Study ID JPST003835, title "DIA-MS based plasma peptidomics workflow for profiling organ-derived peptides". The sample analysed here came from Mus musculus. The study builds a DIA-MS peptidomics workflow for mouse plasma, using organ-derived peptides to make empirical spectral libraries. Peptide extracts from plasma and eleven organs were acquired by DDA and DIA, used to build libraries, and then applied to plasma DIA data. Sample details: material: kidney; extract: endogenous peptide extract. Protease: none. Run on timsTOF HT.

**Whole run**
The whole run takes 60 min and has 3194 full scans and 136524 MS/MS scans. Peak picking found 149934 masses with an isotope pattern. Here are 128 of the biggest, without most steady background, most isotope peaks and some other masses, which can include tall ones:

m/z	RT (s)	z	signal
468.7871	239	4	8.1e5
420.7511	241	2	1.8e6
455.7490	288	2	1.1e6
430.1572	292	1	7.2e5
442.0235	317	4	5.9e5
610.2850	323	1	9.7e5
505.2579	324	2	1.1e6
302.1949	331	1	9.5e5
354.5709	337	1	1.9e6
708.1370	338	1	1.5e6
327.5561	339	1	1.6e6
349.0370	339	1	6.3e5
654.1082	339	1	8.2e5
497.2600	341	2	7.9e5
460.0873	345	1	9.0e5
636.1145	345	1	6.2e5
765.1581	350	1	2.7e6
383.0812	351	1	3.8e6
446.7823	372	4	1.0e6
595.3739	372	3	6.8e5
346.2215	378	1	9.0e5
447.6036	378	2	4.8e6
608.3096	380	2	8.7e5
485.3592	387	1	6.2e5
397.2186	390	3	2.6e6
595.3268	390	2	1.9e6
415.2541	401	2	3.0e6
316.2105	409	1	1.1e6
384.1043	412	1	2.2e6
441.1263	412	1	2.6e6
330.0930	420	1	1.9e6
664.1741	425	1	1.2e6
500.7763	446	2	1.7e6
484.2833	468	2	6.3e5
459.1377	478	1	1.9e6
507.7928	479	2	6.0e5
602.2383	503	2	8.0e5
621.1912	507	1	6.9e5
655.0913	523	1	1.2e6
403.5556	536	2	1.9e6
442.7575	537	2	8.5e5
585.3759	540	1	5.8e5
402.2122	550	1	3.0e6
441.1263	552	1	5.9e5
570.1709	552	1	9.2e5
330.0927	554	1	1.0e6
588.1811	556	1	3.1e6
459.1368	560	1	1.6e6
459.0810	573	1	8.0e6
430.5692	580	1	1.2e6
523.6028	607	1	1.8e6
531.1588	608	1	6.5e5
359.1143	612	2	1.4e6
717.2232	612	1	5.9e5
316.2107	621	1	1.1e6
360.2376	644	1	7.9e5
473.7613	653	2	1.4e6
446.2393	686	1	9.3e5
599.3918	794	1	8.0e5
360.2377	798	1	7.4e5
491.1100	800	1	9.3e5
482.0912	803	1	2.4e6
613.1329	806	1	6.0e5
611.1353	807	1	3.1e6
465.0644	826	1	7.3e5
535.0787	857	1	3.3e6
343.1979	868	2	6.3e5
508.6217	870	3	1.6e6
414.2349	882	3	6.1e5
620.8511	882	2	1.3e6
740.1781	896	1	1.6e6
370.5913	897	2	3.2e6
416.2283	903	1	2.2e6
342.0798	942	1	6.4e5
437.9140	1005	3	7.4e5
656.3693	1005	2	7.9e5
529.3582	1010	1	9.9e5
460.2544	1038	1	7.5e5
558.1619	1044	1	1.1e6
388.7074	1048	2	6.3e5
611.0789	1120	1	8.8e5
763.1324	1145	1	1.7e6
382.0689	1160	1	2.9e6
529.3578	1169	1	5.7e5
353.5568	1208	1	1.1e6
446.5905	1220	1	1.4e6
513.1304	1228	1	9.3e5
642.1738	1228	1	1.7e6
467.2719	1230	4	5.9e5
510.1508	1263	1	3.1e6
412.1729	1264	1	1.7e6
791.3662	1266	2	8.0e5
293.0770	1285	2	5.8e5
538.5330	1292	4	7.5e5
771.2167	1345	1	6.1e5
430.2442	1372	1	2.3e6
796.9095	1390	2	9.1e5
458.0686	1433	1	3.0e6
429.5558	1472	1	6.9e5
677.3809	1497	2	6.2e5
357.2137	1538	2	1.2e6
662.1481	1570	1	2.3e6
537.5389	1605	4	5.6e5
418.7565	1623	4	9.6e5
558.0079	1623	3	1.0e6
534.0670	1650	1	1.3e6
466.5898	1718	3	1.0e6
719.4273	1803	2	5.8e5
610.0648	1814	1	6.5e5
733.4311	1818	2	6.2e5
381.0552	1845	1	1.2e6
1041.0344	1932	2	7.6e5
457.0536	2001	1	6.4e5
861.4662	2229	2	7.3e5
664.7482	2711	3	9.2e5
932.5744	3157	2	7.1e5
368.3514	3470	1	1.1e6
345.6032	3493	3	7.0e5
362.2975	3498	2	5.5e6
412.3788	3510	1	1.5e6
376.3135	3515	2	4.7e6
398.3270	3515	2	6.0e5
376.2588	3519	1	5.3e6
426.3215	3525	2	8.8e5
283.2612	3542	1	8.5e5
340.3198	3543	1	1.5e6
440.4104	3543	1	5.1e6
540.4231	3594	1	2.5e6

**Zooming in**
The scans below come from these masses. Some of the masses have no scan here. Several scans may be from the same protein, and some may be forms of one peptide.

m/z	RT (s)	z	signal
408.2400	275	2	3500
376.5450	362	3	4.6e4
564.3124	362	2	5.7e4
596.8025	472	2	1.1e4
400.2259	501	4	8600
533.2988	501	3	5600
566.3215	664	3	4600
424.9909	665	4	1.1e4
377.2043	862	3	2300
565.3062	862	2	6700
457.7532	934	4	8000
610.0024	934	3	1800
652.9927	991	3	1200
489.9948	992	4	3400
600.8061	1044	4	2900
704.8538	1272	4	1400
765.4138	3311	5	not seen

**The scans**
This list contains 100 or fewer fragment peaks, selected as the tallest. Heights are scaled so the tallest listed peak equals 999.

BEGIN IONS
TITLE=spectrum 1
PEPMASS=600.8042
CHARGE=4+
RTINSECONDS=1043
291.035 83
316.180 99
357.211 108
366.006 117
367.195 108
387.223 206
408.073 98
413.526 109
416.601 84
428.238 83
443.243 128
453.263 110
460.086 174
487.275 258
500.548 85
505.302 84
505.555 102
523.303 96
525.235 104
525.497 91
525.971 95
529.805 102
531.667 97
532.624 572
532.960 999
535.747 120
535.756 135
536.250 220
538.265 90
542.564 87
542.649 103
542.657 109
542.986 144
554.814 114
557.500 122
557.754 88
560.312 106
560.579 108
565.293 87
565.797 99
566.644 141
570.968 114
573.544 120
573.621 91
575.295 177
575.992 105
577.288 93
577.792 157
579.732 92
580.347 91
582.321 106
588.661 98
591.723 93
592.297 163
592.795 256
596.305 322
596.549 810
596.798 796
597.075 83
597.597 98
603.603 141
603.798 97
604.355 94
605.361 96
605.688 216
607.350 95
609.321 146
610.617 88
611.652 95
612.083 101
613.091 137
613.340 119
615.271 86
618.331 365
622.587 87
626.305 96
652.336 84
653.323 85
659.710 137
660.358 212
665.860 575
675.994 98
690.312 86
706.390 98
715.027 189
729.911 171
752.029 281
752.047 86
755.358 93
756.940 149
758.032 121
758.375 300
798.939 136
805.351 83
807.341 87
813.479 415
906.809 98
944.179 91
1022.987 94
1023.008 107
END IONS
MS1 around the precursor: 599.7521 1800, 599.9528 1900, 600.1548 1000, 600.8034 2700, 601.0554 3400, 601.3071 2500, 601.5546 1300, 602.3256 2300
Ions assigned:
ion	m/z
b3	357.211
y3	367.195
y6++	387.223
y4	523.303
y13+++	532.624
y13+++ 13C	532.960
b9++	535.747
y9++	565.797
y14+++	570.968
b5	575.295
b10++	592.297
precursor-H2O++++	596.305
precursor-NH3++++	596.549
precursor-NH3++++ 13C	596.798
y10++	609.321
y5	660.358
y11++	665.860
b6	690.312
y18+++	715.027
y12++	729.911
y19+++	758.032
b7	805.351
Proposed peptide: KEVSMDDHKLSLDELHRKYG
Confidence: confident
Alternative assignments: none in contention
From: Sodium/potassium-transporting ATPase subunit alpha-1 (Atp1a1, Q8VDN2)

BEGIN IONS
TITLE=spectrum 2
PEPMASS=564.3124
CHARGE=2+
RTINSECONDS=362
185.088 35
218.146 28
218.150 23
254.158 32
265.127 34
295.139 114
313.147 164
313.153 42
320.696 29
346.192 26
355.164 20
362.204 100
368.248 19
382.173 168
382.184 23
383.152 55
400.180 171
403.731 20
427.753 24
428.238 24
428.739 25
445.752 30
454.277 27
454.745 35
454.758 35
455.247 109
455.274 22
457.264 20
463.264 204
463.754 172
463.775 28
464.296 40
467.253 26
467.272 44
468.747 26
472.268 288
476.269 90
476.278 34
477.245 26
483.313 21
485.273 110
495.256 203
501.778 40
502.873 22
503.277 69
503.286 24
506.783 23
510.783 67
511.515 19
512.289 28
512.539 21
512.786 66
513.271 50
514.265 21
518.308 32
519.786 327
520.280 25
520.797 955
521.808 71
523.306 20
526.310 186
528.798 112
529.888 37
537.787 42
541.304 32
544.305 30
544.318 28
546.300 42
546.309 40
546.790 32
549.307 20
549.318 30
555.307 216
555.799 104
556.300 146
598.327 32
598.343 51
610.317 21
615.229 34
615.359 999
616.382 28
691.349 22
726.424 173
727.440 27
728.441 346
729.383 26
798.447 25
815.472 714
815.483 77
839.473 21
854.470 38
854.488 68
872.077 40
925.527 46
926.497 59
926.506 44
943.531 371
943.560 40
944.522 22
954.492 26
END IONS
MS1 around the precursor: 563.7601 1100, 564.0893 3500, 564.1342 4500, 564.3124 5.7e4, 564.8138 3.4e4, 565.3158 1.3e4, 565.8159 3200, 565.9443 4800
Ions assigned:
ion	m/z
y2	218.150
b3-H2O	295.139
b3	313.153
y4	362.204
b4-H2O	382.173
b4-NH3	383.152
b4	400.180
SLPR internal	454.277
y9-H2O++	463.264
y9-NH3++	463.754
y9++	472.268
a5	485.273
b5-H2O	495.256
b10-H2O++	510.783
y10-NH3++	512.289
b5	513.271
y5	518.308
b10++	519.786
y10++	520.797
PRGSK internal	526.310
precursor-H2O++	555.307
precursor-NH3++	555.799
y6-NH3	598.327
b6	610.317
y6	615.359
y7	728.441
y8-NH3	798.447
y8	815.472
y9-H2O	925.527
y9-NH3	926.506
y9	943.531
Proposed peptide: SPQSLPRGSKA
Confidence: confident
Alternative assignments: none in contention
From: Aquaporin-2 (Aqp2, P56402)

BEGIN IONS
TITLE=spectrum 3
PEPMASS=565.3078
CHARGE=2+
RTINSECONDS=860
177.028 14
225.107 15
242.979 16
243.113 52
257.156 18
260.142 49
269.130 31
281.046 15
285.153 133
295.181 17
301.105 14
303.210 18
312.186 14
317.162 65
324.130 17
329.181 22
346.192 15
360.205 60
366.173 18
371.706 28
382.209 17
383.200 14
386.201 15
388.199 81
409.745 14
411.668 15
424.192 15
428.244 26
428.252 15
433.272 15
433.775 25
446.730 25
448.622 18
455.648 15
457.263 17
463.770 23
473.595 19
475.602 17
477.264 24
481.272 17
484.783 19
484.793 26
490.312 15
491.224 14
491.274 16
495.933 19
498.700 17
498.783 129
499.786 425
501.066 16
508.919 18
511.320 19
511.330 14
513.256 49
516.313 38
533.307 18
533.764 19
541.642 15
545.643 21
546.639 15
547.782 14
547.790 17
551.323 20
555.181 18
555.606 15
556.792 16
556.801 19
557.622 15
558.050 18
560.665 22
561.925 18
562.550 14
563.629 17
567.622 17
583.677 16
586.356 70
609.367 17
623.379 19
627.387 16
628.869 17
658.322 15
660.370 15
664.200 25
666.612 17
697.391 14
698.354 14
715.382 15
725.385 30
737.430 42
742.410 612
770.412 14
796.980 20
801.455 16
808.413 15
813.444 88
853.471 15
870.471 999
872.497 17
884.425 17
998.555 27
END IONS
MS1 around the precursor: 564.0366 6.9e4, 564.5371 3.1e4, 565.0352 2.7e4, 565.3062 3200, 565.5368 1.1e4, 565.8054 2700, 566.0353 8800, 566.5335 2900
Ions assigned:
ion	m/z
b2-NH3	243.113
b2	260.142
b3	317.162
a4	360.205
y6++	371.706
PER internal	383.200
b4	388.199
y9-NH3++	491.274
b9++	498.783
y9++	499.786
y4	516.313
precursor-NH3++	556.792
PERIL internal	609.367
y6-NH3	725.385
y6	742.410
b7	770.412
y7	813.444
y8	870.471
y9	998.555
Proposed peptide: MKGAPERILD
Confidence: probable
Alternative assignments: none in contention
From: Sodium/potassium-transporting ATPase subunit alpha-1 (Atp1a1, Q8VDN2) (or a close relative)

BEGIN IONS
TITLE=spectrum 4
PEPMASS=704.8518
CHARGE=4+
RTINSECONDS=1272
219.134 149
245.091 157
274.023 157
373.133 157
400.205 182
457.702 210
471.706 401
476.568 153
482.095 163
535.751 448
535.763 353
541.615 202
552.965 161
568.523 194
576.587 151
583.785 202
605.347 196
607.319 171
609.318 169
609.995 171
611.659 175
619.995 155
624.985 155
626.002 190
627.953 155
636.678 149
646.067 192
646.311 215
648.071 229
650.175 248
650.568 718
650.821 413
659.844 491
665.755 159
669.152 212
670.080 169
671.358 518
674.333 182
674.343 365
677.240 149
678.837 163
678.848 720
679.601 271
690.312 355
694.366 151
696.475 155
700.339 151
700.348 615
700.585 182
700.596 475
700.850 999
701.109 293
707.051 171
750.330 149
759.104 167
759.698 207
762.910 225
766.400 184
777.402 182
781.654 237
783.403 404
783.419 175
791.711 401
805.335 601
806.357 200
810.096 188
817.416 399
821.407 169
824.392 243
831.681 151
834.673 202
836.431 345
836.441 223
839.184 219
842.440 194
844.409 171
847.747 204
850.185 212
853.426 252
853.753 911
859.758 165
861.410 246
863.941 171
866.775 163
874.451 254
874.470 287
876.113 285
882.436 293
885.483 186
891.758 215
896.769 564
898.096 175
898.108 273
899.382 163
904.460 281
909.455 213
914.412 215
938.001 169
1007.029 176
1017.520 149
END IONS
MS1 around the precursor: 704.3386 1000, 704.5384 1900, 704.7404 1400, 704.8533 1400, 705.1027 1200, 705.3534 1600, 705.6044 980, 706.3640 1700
Relative to scan 1, this peptide measures about 416.19 Da heavier. The peaks in common include that scan's b6, b7 and b9++. Shifted by that mass, divided by the ion's charge: that scan's y3 to 783.403 (y7 here), y10++ to 817.416 (y14++ here), y12++ to 938.001 (y16++ here), y13+++ to 671.358 (y17+++ here), y18+++ to 853.753 (y22+++ here).
Ions assigned:
ion	m/z
y2	219.134
b8++	471.706
b9++	535.751
b10-NH3++	583.785
y11++	659.844
y17+++	671.358
b6	690.312
precursor-H2O++++	700.348
precursor-NH3++++	700.596
precursor-NH3++++ 13C	700.850
y7	783.403
y20+++	791.711
b7	805.335
y14++	817.416
y22+++	853.753
b22+++	866.775
y23+++	896.769
b23+++	904.460
y16++	938.001
b17++	1017.520
Proposed peptide: KEVSMDDHKLSLDELHRKYGTDLS
Confidence: confident
Alternative assignments: none in contention
From: Sodium/potassium-transporting ATPase subunit alpha-1 (Atp1a1, Q8VDN2)

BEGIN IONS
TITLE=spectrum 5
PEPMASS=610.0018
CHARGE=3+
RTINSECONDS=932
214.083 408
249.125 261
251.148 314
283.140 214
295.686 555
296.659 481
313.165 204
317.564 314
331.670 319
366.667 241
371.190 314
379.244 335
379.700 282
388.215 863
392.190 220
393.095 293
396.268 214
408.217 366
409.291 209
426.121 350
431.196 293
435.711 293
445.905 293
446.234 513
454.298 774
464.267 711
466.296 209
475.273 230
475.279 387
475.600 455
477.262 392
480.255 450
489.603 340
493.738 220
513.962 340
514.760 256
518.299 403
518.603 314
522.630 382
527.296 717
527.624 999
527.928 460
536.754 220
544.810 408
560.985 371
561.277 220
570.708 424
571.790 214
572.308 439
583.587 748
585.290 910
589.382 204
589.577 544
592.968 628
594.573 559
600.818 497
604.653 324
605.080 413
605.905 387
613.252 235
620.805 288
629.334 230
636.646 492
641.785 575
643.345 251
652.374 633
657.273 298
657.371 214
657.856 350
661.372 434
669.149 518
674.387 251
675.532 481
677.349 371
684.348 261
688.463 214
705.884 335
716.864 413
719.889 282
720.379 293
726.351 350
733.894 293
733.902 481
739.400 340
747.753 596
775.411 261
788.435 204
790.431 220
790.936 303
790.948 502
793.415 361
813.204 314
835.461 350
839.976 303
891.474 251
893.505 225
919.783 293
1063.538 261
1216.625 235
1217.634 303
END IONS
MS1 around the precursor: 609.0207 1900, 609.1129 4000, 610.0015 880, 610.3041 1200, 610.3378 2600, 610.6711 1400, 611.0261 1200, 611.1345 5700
Ions assigned:
ion	m/z
y2	249.125
b2	251.148
b3	379.244
b7-NH3++	379.700
b7++	388.215
b4-H2O	475.279
y9++	527.296
y15+++	572.308
b12++	677.349
y13-NH3++	716.864
b13++	733.894
b7	775.411
b14++	790.431
b14++ 13C	790.936
b15++	839.976
b11	1216.625
b11 13C	1217.634
Proposed peptide: IHKNPNASEPKHLLVM
Confidence: probable
Alternative assignments: none in contention
From: Sodium/potassium-transporting ATPase subunit alpha-1 (Atp1a1, Q8VDN2)

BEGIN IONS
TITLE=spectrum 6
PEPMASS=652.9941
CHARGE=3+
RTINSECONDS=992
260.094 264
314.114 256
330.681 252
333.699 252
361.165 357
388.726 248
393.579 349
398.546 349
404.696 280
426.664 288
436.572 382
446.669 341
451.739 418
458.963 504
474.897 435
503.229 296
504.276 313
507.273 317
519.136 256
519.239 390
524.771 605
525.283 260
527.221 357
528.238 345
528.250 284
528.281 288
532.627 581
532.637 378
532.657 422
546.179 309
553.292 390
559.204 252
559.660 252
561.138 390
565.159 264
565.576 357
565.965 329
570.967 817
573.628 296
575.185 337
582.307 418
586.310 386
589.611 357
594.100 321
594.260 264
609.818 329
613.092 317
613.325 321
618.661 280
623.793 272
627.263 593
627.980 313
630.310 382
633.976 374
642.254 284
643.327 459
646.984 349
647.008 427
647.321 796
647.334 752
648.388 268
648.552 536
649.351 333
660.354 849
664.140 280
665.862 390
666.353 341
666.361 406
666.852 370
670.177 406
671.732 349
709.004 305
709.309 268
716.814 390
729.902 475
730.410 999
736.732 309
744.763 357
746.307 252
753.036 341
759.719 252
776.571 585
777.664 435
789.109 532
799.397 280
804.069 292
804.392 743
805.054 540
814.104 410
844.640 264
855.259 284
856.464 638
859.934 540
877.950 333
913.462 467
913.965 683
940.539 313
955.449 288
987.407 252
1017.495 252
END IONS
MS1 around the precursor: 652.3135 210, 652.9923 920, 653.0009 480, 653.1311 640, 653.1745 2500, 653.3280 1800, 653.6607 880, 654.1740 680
Compared with scan 1, the neutral mass is about 443.23 Da lighter. Recurring here: that scan's y5, y11++, y12++, y13+++ and y14+++.
Ions assigned:
ion	m/z
y5++	330.681
y7++	451.739
b9-H2O++	519.239
b9++	528.250
y13+++	532.627
y14+++	570.967
b5	627.263
y5-NH3	643.327
precursor-H2O+++	646.984
precursor-NH3+++	647.321
y5	660.354
y11++	665.862
y11++ 13C	666.361
y12++	729.902
b14++	859.934
y15++	913.462
y15++ 13C	913.965
y8	1017.495
Proposed peptide: MDDHKLSLDELHRKYG
Confidence: probable
Alternative assignments: none in contention
From: Sodium/potassium-transporting ATPase subunit alpha-1 (Atp1a1, Q8VDN2)

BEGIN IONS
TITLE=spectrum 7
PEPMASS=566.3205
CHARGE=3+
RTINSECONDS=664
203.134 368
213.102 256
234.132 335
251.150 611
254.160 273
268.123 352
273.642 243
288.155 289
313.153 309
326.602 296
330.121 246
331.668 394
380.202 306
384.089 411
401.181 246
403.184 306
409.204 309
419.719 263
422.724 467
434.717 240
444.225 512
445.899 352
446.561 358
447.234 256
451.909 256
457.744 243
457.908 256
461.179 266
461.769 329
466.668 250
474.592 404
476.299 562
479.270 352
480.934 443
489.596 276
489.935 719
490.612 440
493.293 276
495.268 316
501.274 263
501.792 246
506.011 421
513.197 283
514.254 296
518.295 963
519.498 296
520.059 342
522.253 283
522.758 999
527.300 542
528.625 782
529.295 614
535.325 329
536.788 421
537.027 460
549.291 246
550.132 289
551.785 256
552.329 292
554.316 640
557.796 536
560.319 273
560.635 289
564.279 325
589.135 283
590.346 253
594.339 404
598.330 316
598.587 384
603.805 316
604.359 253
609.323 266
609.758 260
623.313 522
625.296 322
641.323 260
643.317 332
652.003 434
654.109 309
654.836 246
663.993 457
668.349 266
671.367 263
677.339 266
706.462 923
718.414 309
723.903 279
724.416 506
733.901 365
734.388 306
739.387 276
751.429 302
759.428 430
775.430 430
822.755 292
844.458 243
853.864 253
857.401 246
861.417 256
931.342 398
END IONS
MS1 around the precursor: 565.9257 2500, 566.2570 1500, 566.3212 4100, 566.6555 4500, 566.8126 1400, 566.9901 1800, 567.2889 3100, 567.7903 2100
Against scan 5, the neutral mass is about 131.04 Da lighter. Recurring here: that scan's b2 and b13++. Shifted by that mass, divided by the ion's charge: that scan's y9++ to 461.769 (y8++ here).
Ions assigned:
ion	m/z
b2	251.150
b8-H2O++	422.724
y8++	461.769
b4	493.293
y10++	554.316
precursor-H2O+++	560.319
b5	590.346
y11-NH3++	594.339
b12-H2O++	668.349
y6	706.462
y13++	723.903
b13++	733.901
b7	775.430
b8-H2O	844.458
Proposed peptide: IHKNPNASEPKHLLV
Confidence: probable
Alternative assignments: none in contention
From: Sodium/potassium-transporting ATPase subunit alpha-1 (Atp1a1, Q8VDN2)

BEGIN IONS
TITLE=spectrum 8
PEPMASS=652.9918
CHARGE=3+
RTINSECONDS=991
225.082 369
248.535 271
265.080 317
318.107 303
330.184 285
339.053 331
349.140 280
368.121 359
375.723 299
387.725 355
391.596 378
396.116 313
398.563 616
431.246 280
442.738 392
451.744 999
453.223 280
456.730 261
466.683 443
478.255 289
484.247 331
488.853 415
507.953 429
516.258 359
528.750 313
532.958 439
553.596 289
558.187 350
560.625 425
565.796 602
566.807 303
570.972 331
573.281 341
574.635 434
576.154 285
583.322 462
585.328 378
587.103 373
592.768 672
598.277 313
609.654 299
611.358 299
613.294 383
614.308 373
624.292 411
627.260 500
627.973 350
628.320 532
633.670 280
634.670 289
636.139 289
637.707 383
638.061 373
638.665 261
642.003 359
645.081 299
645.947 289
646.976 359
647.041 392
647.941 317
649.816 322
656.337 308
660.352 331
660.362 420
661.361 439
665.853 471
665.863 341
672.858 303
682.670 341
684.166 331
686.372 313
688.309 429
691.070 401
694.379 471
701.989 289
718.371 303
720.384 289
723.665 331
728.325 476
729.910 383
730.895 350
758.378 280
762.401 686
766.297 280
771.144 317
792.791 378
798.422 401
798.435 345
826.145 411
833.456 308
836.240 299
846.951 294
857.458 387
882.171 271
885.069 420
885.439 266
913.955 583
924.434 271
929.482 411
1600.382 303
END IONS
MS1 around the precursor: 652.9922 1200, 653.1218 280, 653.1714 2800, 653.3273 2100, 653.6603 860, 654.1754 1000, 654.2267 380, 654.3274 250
Same precursor as scan 6 and at about the same time. Shared peaks include scan 6's b5, y5, y7++, y11++, y12++ and y14+++.
Ions assigned:
ion	m/z
y7-H2O++	442.738
y7++	451.744
y9++	565.796
y14+++	570.972
b10++	592.768
b5	627.260
precursor-H2O+++	646.976
y5	660.362
y11++	665.863
y12++	729.910
y13++	798.435
y14-H2O++	846.951
Proposed peptide: MDDHKLSLDELHRKYG
Confidence: probable
Alternative assignments: none in contention
From: Sodium/potassium-transporting ATPase subunit alpha-1 (Atp1a1, Q8VDN2)

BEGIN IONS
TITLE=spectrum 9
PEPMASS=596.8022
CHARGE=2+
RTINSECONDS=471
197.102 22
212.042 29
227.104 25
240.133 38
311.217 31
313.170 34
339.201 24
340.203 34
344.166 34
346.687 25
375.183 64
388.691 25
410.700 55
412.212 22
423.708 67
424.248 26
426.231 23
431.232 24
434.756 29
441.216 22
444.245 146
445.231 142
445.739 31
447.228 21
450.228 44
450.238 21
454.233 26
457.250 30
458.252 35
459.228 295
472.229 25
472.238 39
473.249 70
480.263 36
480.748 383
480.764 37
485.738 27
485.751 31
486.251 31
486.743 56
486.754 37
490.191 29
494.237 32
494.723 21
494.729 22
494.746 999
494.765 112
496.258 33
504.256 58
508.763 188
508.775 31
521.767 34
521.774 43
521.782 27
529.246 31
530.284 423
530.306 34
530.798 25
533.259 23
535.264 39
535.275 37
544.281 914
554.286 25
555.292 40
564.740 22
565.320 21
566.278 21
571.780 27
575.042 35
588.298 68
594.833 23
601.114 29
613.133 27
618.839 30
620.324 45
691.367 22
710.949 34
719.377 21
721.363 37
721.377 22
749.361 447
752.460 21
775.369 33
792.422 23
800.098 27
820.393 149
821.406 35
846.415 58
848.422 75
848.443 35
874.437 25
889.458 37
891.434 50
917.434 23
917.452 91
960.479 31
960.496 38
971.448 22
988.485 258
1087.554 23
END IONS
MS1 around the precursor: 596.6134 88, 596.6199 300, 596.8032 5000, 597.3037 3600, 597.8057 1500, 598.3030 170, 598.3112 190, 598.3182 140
Ions assigned:
ion	m/z
b2-NH3	197.102
EP internal	227.104
PAA internal	240.133
PAAV internal	339.201
b6++	375.183
b7++	423.708
y5-H2O	426.231
y5	444.245
b8-H2O++	450.228
b4	457.250
b8++	459.228
b9-H2O++	485.738
b9++	494.746
b10-H2O++	535.275
b10++	544.281
b5	620.324
a6	721.363
b6	749.361
b7	846.415
a8	889.458
b8	917.452
a9	960.496
b9-NH3	971.448
b9	988.485
b10	1087.554
Proposed peptide: GRDKYEPAAVS
Confidence: probable
Alternative assignments: none in contention
From: Sodium/potassium-transporting ATPase subunit alpha-1 (Atp1a1, Q8VDN2)

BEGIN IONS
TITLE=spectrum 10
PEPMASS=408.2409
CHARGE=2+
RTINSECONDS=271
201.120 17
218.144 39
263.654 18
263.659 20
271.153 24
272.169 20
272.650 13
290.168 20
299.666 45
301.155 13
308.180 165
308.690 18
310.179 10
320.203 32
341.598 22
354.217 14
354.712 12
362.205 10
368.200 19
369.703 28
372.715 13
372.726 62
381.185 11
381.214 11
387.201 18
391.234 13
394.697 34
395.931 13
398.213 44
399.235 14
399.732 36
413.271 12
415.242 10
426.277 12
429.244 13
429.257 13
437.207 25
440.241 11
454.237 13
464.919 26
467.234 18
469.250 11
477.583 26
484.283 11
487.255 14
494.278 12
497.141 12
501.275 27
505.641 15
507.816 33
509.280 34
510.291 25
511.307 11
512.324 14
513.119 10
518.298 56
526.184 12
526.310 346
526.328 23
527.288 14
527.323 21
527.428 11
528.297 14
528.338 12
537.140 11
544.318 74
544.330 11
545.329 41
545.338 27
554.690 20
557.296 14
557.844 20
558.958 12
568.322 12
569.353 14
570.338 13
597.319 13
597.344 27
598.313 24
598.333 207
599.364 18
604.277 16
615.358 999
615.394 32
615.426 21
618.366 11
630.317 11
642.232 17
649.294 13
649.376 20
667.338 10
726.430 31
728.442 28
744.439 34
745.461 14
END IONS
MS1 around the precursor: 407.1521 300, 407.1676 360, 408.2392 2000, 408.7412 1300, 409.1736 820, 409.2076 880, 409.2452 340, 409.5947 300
Compared with scan 2, the neutral mass is about 312.14 Da lighter. Recurring here: scan 2's y4, y5, y6 and y7.
Ions assigned:
ion	m/z
b2	201.120
b6++	299.666
y6++	308.180
b7-H2O++	354.712
y4	362.205
PRGS internal	398.213
precursor-H2O++	399.235
precursor-NH3++	399.732
RGSK internal	429.257
b5-NH3	494.278
y5-NH3	501.275
b5	511.307
y5	518.298
PRGSK internal	526.310
a6	570.338
y6-H2O	597.344
b6	598.333
y6	615.358
b7	726.430
y7	728.442
Proposed peptide: SLPRGSKA
Confidence: confident
Alternative assignments: none in contention
From: Aquaporin-2 (Aqp2, P56402)

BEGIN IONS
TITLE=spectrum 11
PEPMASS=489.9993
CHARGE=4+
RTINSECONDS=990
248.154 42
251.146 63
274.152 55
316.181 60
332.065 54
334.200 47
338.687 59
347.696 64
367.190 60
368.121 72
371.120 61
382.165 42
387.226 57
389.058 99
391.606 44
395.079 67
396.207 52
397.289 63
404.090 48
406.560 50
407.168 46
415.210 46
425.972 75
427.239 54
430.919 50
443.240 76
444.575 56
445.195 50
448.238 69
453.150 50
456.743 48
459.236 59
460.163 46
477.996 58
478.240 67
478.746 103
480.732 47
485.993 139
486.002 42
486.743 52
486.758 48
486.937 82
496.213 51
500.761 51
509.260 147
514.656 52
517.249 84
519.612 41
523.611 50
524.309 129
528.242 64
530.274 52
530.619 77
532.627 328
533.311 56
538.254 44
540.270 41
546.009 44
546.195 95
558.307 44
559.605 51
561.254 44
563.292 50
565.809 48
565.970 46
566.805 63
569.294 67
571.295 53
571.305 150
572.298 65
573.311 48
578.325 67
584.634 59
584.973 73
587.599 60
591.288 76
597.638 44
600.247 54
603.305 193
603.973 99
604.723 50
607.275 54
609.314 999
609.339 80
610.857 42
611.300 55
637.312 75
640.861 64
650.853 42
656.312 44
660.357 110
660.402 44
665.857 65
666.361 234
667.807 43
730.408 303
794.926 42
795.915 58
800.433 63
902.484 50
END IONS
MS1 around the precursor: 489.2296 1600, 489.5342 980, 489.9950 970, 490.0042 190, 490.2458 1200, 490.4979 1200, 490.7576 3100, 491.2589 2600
The same neutral mass as scan 6, in a different charge state and at about the same time. Recurring here: scan 6's b9++, y5, y11++ and y13+++.
Ions assigned:
ion	m/z
y3	367.190
DDH internal	368.121
y6++	387.226
y7-NH3++	443.240
SLDE internal	445.195
y12+++	486.937
DDHK internal	496.213
y8++	509.260
b9++	528.242
y13+++	532.627
y9++	565.809
y10++	609.314
y5	660.357
y11++	665.857
y7	902.484
Proposed peptide: MDDHKLSLDELHRKYG
Confidence: probable
Alternative assignments: none in contention
From: Sodium/potassium-transporting ATPase subunit alpha-1 (Atp1a1, Q8VDN2)

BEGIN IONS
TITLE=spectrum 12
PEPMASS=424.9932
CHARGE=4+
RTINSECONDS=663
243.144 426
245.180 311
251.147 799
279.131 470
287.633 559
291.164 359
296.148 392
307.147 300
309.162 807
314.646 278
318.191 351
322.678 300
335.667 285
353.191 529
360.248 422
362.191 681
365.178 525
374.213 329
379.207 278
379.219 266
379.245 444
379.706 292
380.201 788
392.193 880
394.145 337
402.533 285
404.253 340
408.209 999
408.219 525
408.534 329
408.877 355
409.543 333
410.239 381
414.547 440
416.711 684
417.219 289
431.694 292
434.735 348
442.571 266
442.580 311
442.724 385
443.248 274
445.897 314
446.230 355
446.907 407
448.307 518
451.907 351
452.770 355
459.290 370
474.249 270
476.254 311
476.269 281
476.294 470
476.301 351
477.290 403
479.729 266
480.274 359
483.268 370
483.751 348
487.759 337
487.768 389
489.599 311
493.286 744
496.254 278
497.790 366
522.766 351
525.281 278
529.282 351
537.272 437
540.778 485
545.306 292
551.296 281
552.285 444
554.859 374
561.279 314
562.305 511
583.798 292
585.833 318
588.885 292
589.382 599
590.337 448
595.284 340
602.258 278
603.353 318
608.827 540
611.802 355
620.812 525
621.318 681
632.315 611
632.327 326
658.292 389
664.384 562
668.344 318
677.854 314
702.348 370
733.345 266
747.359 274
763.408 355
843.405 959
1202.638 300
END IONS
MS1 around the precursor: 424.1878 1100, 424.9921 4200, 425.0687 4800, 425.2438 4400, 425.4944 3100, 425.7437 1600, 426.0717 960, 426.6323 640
Same neutral mass as scan 7, at another charge and at about the same time. Shared peaks include scan 7's b2, b4 and b5.
Ions assigned:
ion	m/z
b2	251.147
b7-H2O++	379.207
b3	379.245
b7-NH3++	379.706
b12+++	451.907
y8-H2O++	452.770
b4-NH3	476.269
b13+++	489.599
b4	493.286
b9++	496.254
y10-H2O++	545.306
b5	590.337
b11++	608.827
b12-H2O++	668.344
Proposed peptide: IHKNPNASEPKHLLV
Confidence: probable
Alternative assignments: none in contention
From: Sodium/potassium-transporting ATPase subunit alpha-1 (Atp1a1, Q8VDN2)

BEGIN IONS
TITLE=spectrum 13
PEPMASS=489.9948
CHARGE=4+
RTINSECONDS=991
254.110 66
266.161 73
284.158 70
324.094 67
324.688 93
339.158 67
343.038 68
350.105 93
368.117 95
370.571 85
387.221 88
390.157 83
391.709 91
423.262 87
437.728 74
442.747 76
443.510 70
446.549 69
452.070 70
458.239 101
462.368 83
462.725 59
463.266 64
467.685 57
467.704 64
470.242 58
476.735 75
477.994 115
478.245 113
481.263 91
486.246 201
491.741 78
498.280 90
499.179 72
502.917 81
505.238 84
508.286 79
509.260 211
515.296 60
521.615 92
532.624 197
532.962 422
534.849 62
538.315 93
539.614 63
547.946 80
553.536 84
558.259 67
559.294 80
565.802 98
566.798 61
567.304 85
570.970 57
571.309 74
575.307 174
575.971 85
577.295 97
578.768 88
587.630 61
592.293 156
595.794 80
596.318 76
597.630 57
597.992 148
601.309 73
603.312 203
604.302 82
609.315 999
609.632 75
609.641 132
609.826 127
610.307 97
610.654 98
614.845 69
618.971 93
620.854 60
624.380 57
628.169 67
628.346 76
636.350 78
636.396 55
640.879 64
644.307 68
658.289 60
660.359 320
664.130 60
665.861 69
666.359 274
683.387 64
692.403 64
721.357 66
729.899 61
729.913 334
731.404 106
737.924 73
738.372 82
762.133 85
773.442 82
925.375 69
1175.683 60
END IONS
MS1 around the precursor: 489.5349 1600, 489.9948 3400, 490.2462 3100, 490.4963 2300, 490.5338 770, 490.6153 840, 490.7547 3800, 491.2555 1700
The same neutral mass as scan 8, in a different charge state and at about the same time. Shared peaks include scan 8's y5, y9++, y11++, y12++ and y14+++.
Ions assigned:
ion	m/z
y6++	387.221
y8++	509.260
y13+++	532.624
y9++	565.802
y14+++	570.970
y14+++ 13C	571.309
y10++	609.315
y5	660.359
y11++	665.861
y12++	729.913
y6	773.442
Proposed peptide: MDDHKLSLDELHRKYG
Confidence: confident
Alternative assignments: none in contention
From: Sodium/potassium-transporting ATPase subunit alpha-1 (Atp1a1, Q8VDN2)

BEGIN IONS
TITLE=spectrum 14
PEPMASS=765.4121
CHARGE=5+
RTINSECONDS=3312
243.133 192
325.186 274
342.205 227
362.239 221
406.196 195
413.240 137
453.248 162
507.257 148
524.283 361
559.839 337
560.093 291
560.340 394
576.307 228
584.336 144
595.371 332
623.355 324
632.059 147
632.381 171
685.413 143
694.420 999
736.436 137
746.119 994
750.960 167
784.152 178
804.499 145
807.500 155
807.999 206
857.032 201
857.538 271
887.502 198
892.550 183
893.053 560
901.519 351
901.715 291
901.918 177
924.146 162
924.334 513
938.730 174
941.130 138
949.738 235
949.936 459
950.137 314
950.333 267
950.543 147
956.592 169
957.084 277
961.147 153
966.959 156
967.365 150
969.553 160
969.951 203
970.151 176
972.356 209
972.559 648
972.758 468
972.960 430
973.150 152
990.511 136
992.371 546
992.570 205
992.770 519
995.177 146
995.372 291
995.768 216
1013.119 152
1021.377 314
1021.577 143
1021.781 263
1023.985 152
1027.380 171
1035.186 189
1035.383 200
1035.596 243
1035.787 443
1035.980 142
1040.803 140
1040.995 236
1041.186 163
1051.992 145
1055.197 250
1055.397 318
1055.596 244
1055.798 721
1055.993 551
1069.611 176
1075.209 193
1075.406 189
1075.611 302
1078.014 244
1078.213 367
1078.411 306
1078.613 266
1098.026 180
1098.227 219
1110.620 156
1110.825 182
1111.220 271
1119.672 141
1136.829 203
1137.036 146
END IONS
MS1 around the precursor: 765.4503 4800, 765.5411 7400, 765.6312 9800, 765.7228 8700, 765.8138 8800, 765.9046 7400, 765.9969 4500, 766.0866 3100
Ions assigned: no assignments
Proposed peptide: no reliable match

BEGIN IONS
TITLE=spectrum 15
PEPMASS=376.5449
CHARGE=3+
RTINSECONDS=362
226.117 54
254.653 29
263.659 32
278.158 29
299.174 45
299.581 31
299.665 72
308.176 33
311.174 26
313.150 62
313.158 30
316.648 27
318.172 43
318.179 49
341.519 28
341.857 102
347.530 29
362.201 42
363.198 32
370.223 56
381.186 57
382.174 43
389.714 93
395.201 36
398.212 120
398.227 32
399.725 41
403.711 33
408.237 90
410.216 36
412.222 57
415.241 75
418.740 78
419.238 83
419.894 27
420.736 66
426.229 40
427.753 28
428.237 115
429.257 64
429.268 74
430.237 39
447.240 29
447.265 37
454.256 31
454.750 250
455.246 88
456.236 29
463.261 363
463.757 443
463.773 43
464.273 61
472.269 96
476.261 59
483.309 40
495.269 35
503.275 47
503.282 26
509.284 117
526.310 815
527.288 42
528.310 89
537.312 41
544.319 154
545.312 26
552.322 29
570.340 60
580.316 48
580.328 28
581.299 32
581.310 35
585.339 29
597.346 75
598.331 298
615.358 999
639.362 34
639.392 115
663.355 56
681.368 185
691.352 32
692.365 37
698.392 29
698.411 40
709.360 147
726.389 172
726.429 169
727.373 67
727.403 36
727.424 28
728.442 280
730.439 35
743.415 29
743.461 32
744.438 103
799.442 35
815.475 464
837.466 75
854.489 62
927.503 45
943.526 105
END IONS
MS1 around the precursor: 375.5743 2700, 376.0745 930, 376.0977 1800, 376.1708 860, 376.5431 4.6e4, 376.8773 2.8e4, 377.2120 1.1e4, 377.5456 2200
Same neutral mass as scan 2, in a different charge state and at about the same time. Recurring here: scan 2's b3, y4, y6, y7, y8, y9 and y9++.
Ions assigned:
ion	m/z
y6-H2O++	299.174
y6-NH3++	299.665
b3	313.150
y10+++	347.530
y4	362.201
b4-H2O	382.174
PRGS internal	398.212
y8-NH3++	399.725
b8-NH3++	403.711
y8++	408.237
b8++	412.222
RGSK internal	429.257
y9-H2O++	463.261
y9-NH3++	463.757
y9++	472.269
PRGSK internal	526.310
y6-H2O	597.346
y6-NH3	598.331
y6	615.358
y7	728.442
y8	815.475
y9	943.526
Proposed peptide: SPQSLPRGSKA
Confidence: confident
Alternative assignments: none in contention
From: Aquaporin-2 (Aqp2, P56402)

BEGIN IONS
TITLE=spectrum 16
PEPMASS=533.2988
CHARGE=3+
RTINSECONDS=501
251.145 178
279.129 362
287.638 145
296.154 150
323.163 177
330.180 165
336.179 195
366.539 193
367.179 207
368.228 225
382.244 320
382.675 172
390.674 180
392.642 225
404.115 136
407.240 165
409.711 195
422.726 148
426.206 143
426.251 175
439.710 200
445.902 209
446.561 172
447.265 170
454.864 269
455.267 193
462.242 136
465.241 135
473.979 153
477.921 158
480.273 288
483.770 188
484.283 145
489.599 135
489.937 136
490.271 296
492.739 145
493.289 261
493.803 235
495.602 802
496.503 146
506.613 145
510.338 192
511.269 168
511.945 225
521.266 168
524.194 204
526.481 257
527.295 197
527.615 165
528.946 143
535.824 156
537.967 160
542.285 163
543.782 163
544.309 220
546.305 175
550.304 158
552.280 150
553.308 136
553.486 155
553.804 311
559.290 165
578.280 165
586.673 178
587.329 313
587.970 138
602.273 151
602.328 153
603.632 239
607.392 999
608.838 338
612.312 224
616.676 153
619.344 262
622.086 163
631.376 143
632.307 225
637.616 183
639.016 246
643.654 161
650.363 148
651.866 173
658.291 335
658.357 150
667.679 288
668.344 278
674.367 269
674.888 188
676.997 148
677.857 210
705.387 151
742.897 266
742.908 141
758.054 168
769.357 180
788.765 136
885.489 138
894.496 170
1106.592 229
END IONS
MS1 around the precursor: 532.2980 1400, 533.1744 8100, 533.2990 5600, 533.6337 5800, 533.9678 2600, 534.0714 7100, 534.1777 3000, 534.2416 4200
Against scan 7, this peptide measures about 99.07 Da lighter. Recurring here: scan 7's b4. Shifted by that mass, divided by the ion's charge: scan 7's y6 to 607.392 (y5 here), y13++ to 674.367 (y12++ here).
Ions assigned:
ion	m/z
y3	382.244
b8-H2O++	422.726
b4	493.289
y13+++	495.602
y4	510.338
precursor-H2O+++	527.295
precursor-NH3+++	527.615
y10-H2O++	544.309
y10++	553.308
y5	607.392
b12-H2O++	668.344
y12++	674.367
y13++	742.897
y8	894.496
Proposed peptide: IHKNPNASEPKHLL
Confidence: confident
Alternative assignments: none in contention
From: Sodium/potassium-transporting ATPase subunit alpha-1 (Atp1a1, Q8VDN2)

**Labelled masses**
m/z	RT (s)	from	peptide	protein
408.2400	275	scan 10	SLPRGSKA	Aqp2
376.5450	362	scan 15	SPQSLPRGSKA	Aqp2
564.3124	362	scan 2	SPQSLPRGSKA	Aqp2
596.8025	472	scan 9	GRDKYEPAAVS	Atp1a1
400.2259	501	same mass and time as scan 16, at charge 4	IHKNPNASEPKHLL	Atp1a1
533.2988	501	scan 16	IHKNPNASEPKHLL	Atp1a1
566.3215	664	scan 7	IHKNPNASEPKHLLV	Atp1a1
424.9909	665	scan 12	IHKNPNASEPKHLLV	Atp1a1
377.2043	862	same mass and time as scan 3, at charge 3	MKGAPERILD	Atp1a1 (or a close relative)
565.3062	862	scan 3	MKGAPERILD	Atp1a1 (or a close relative)
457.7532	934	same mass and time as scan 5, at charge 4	IHKNPNASEPKHLLVM	Atp1a1
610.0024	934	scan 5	IHKNPNASEPKHLLVM	Atp1a1
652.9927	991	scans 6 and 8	MDDHKLSLDELHRKYG	Atp1a1
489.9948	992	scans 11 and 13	MDDHKLSLDELHRKYG	Atp1a1
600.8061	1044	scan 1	KEVSMDDHKLSLDELHRKYG	Atp1a1
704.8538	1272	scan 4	KEVSMDDHKLSLDELHRKYGTDLS	Atp1a1
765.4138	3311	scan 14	unknown	-

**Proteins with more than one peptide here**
- Scans 1, 3, 4, 5, 6, 7, 8, 9, 11, 12, 13 and 16: 8 peptides of Sodium/potassium-transporting ATPase subunit alpha-1 (Atp1a1, Q8VDN2). These scans cover residues 6-16, 37-60 and 492-516 of its 1023 residues. 1 of the peptides could also come from a close relative.
- Scans 2, 10 and 15: 2 peptides of Aquaporin-2 (Aqp2, P56402). These scans cover residues 261-271 of its 271 residues.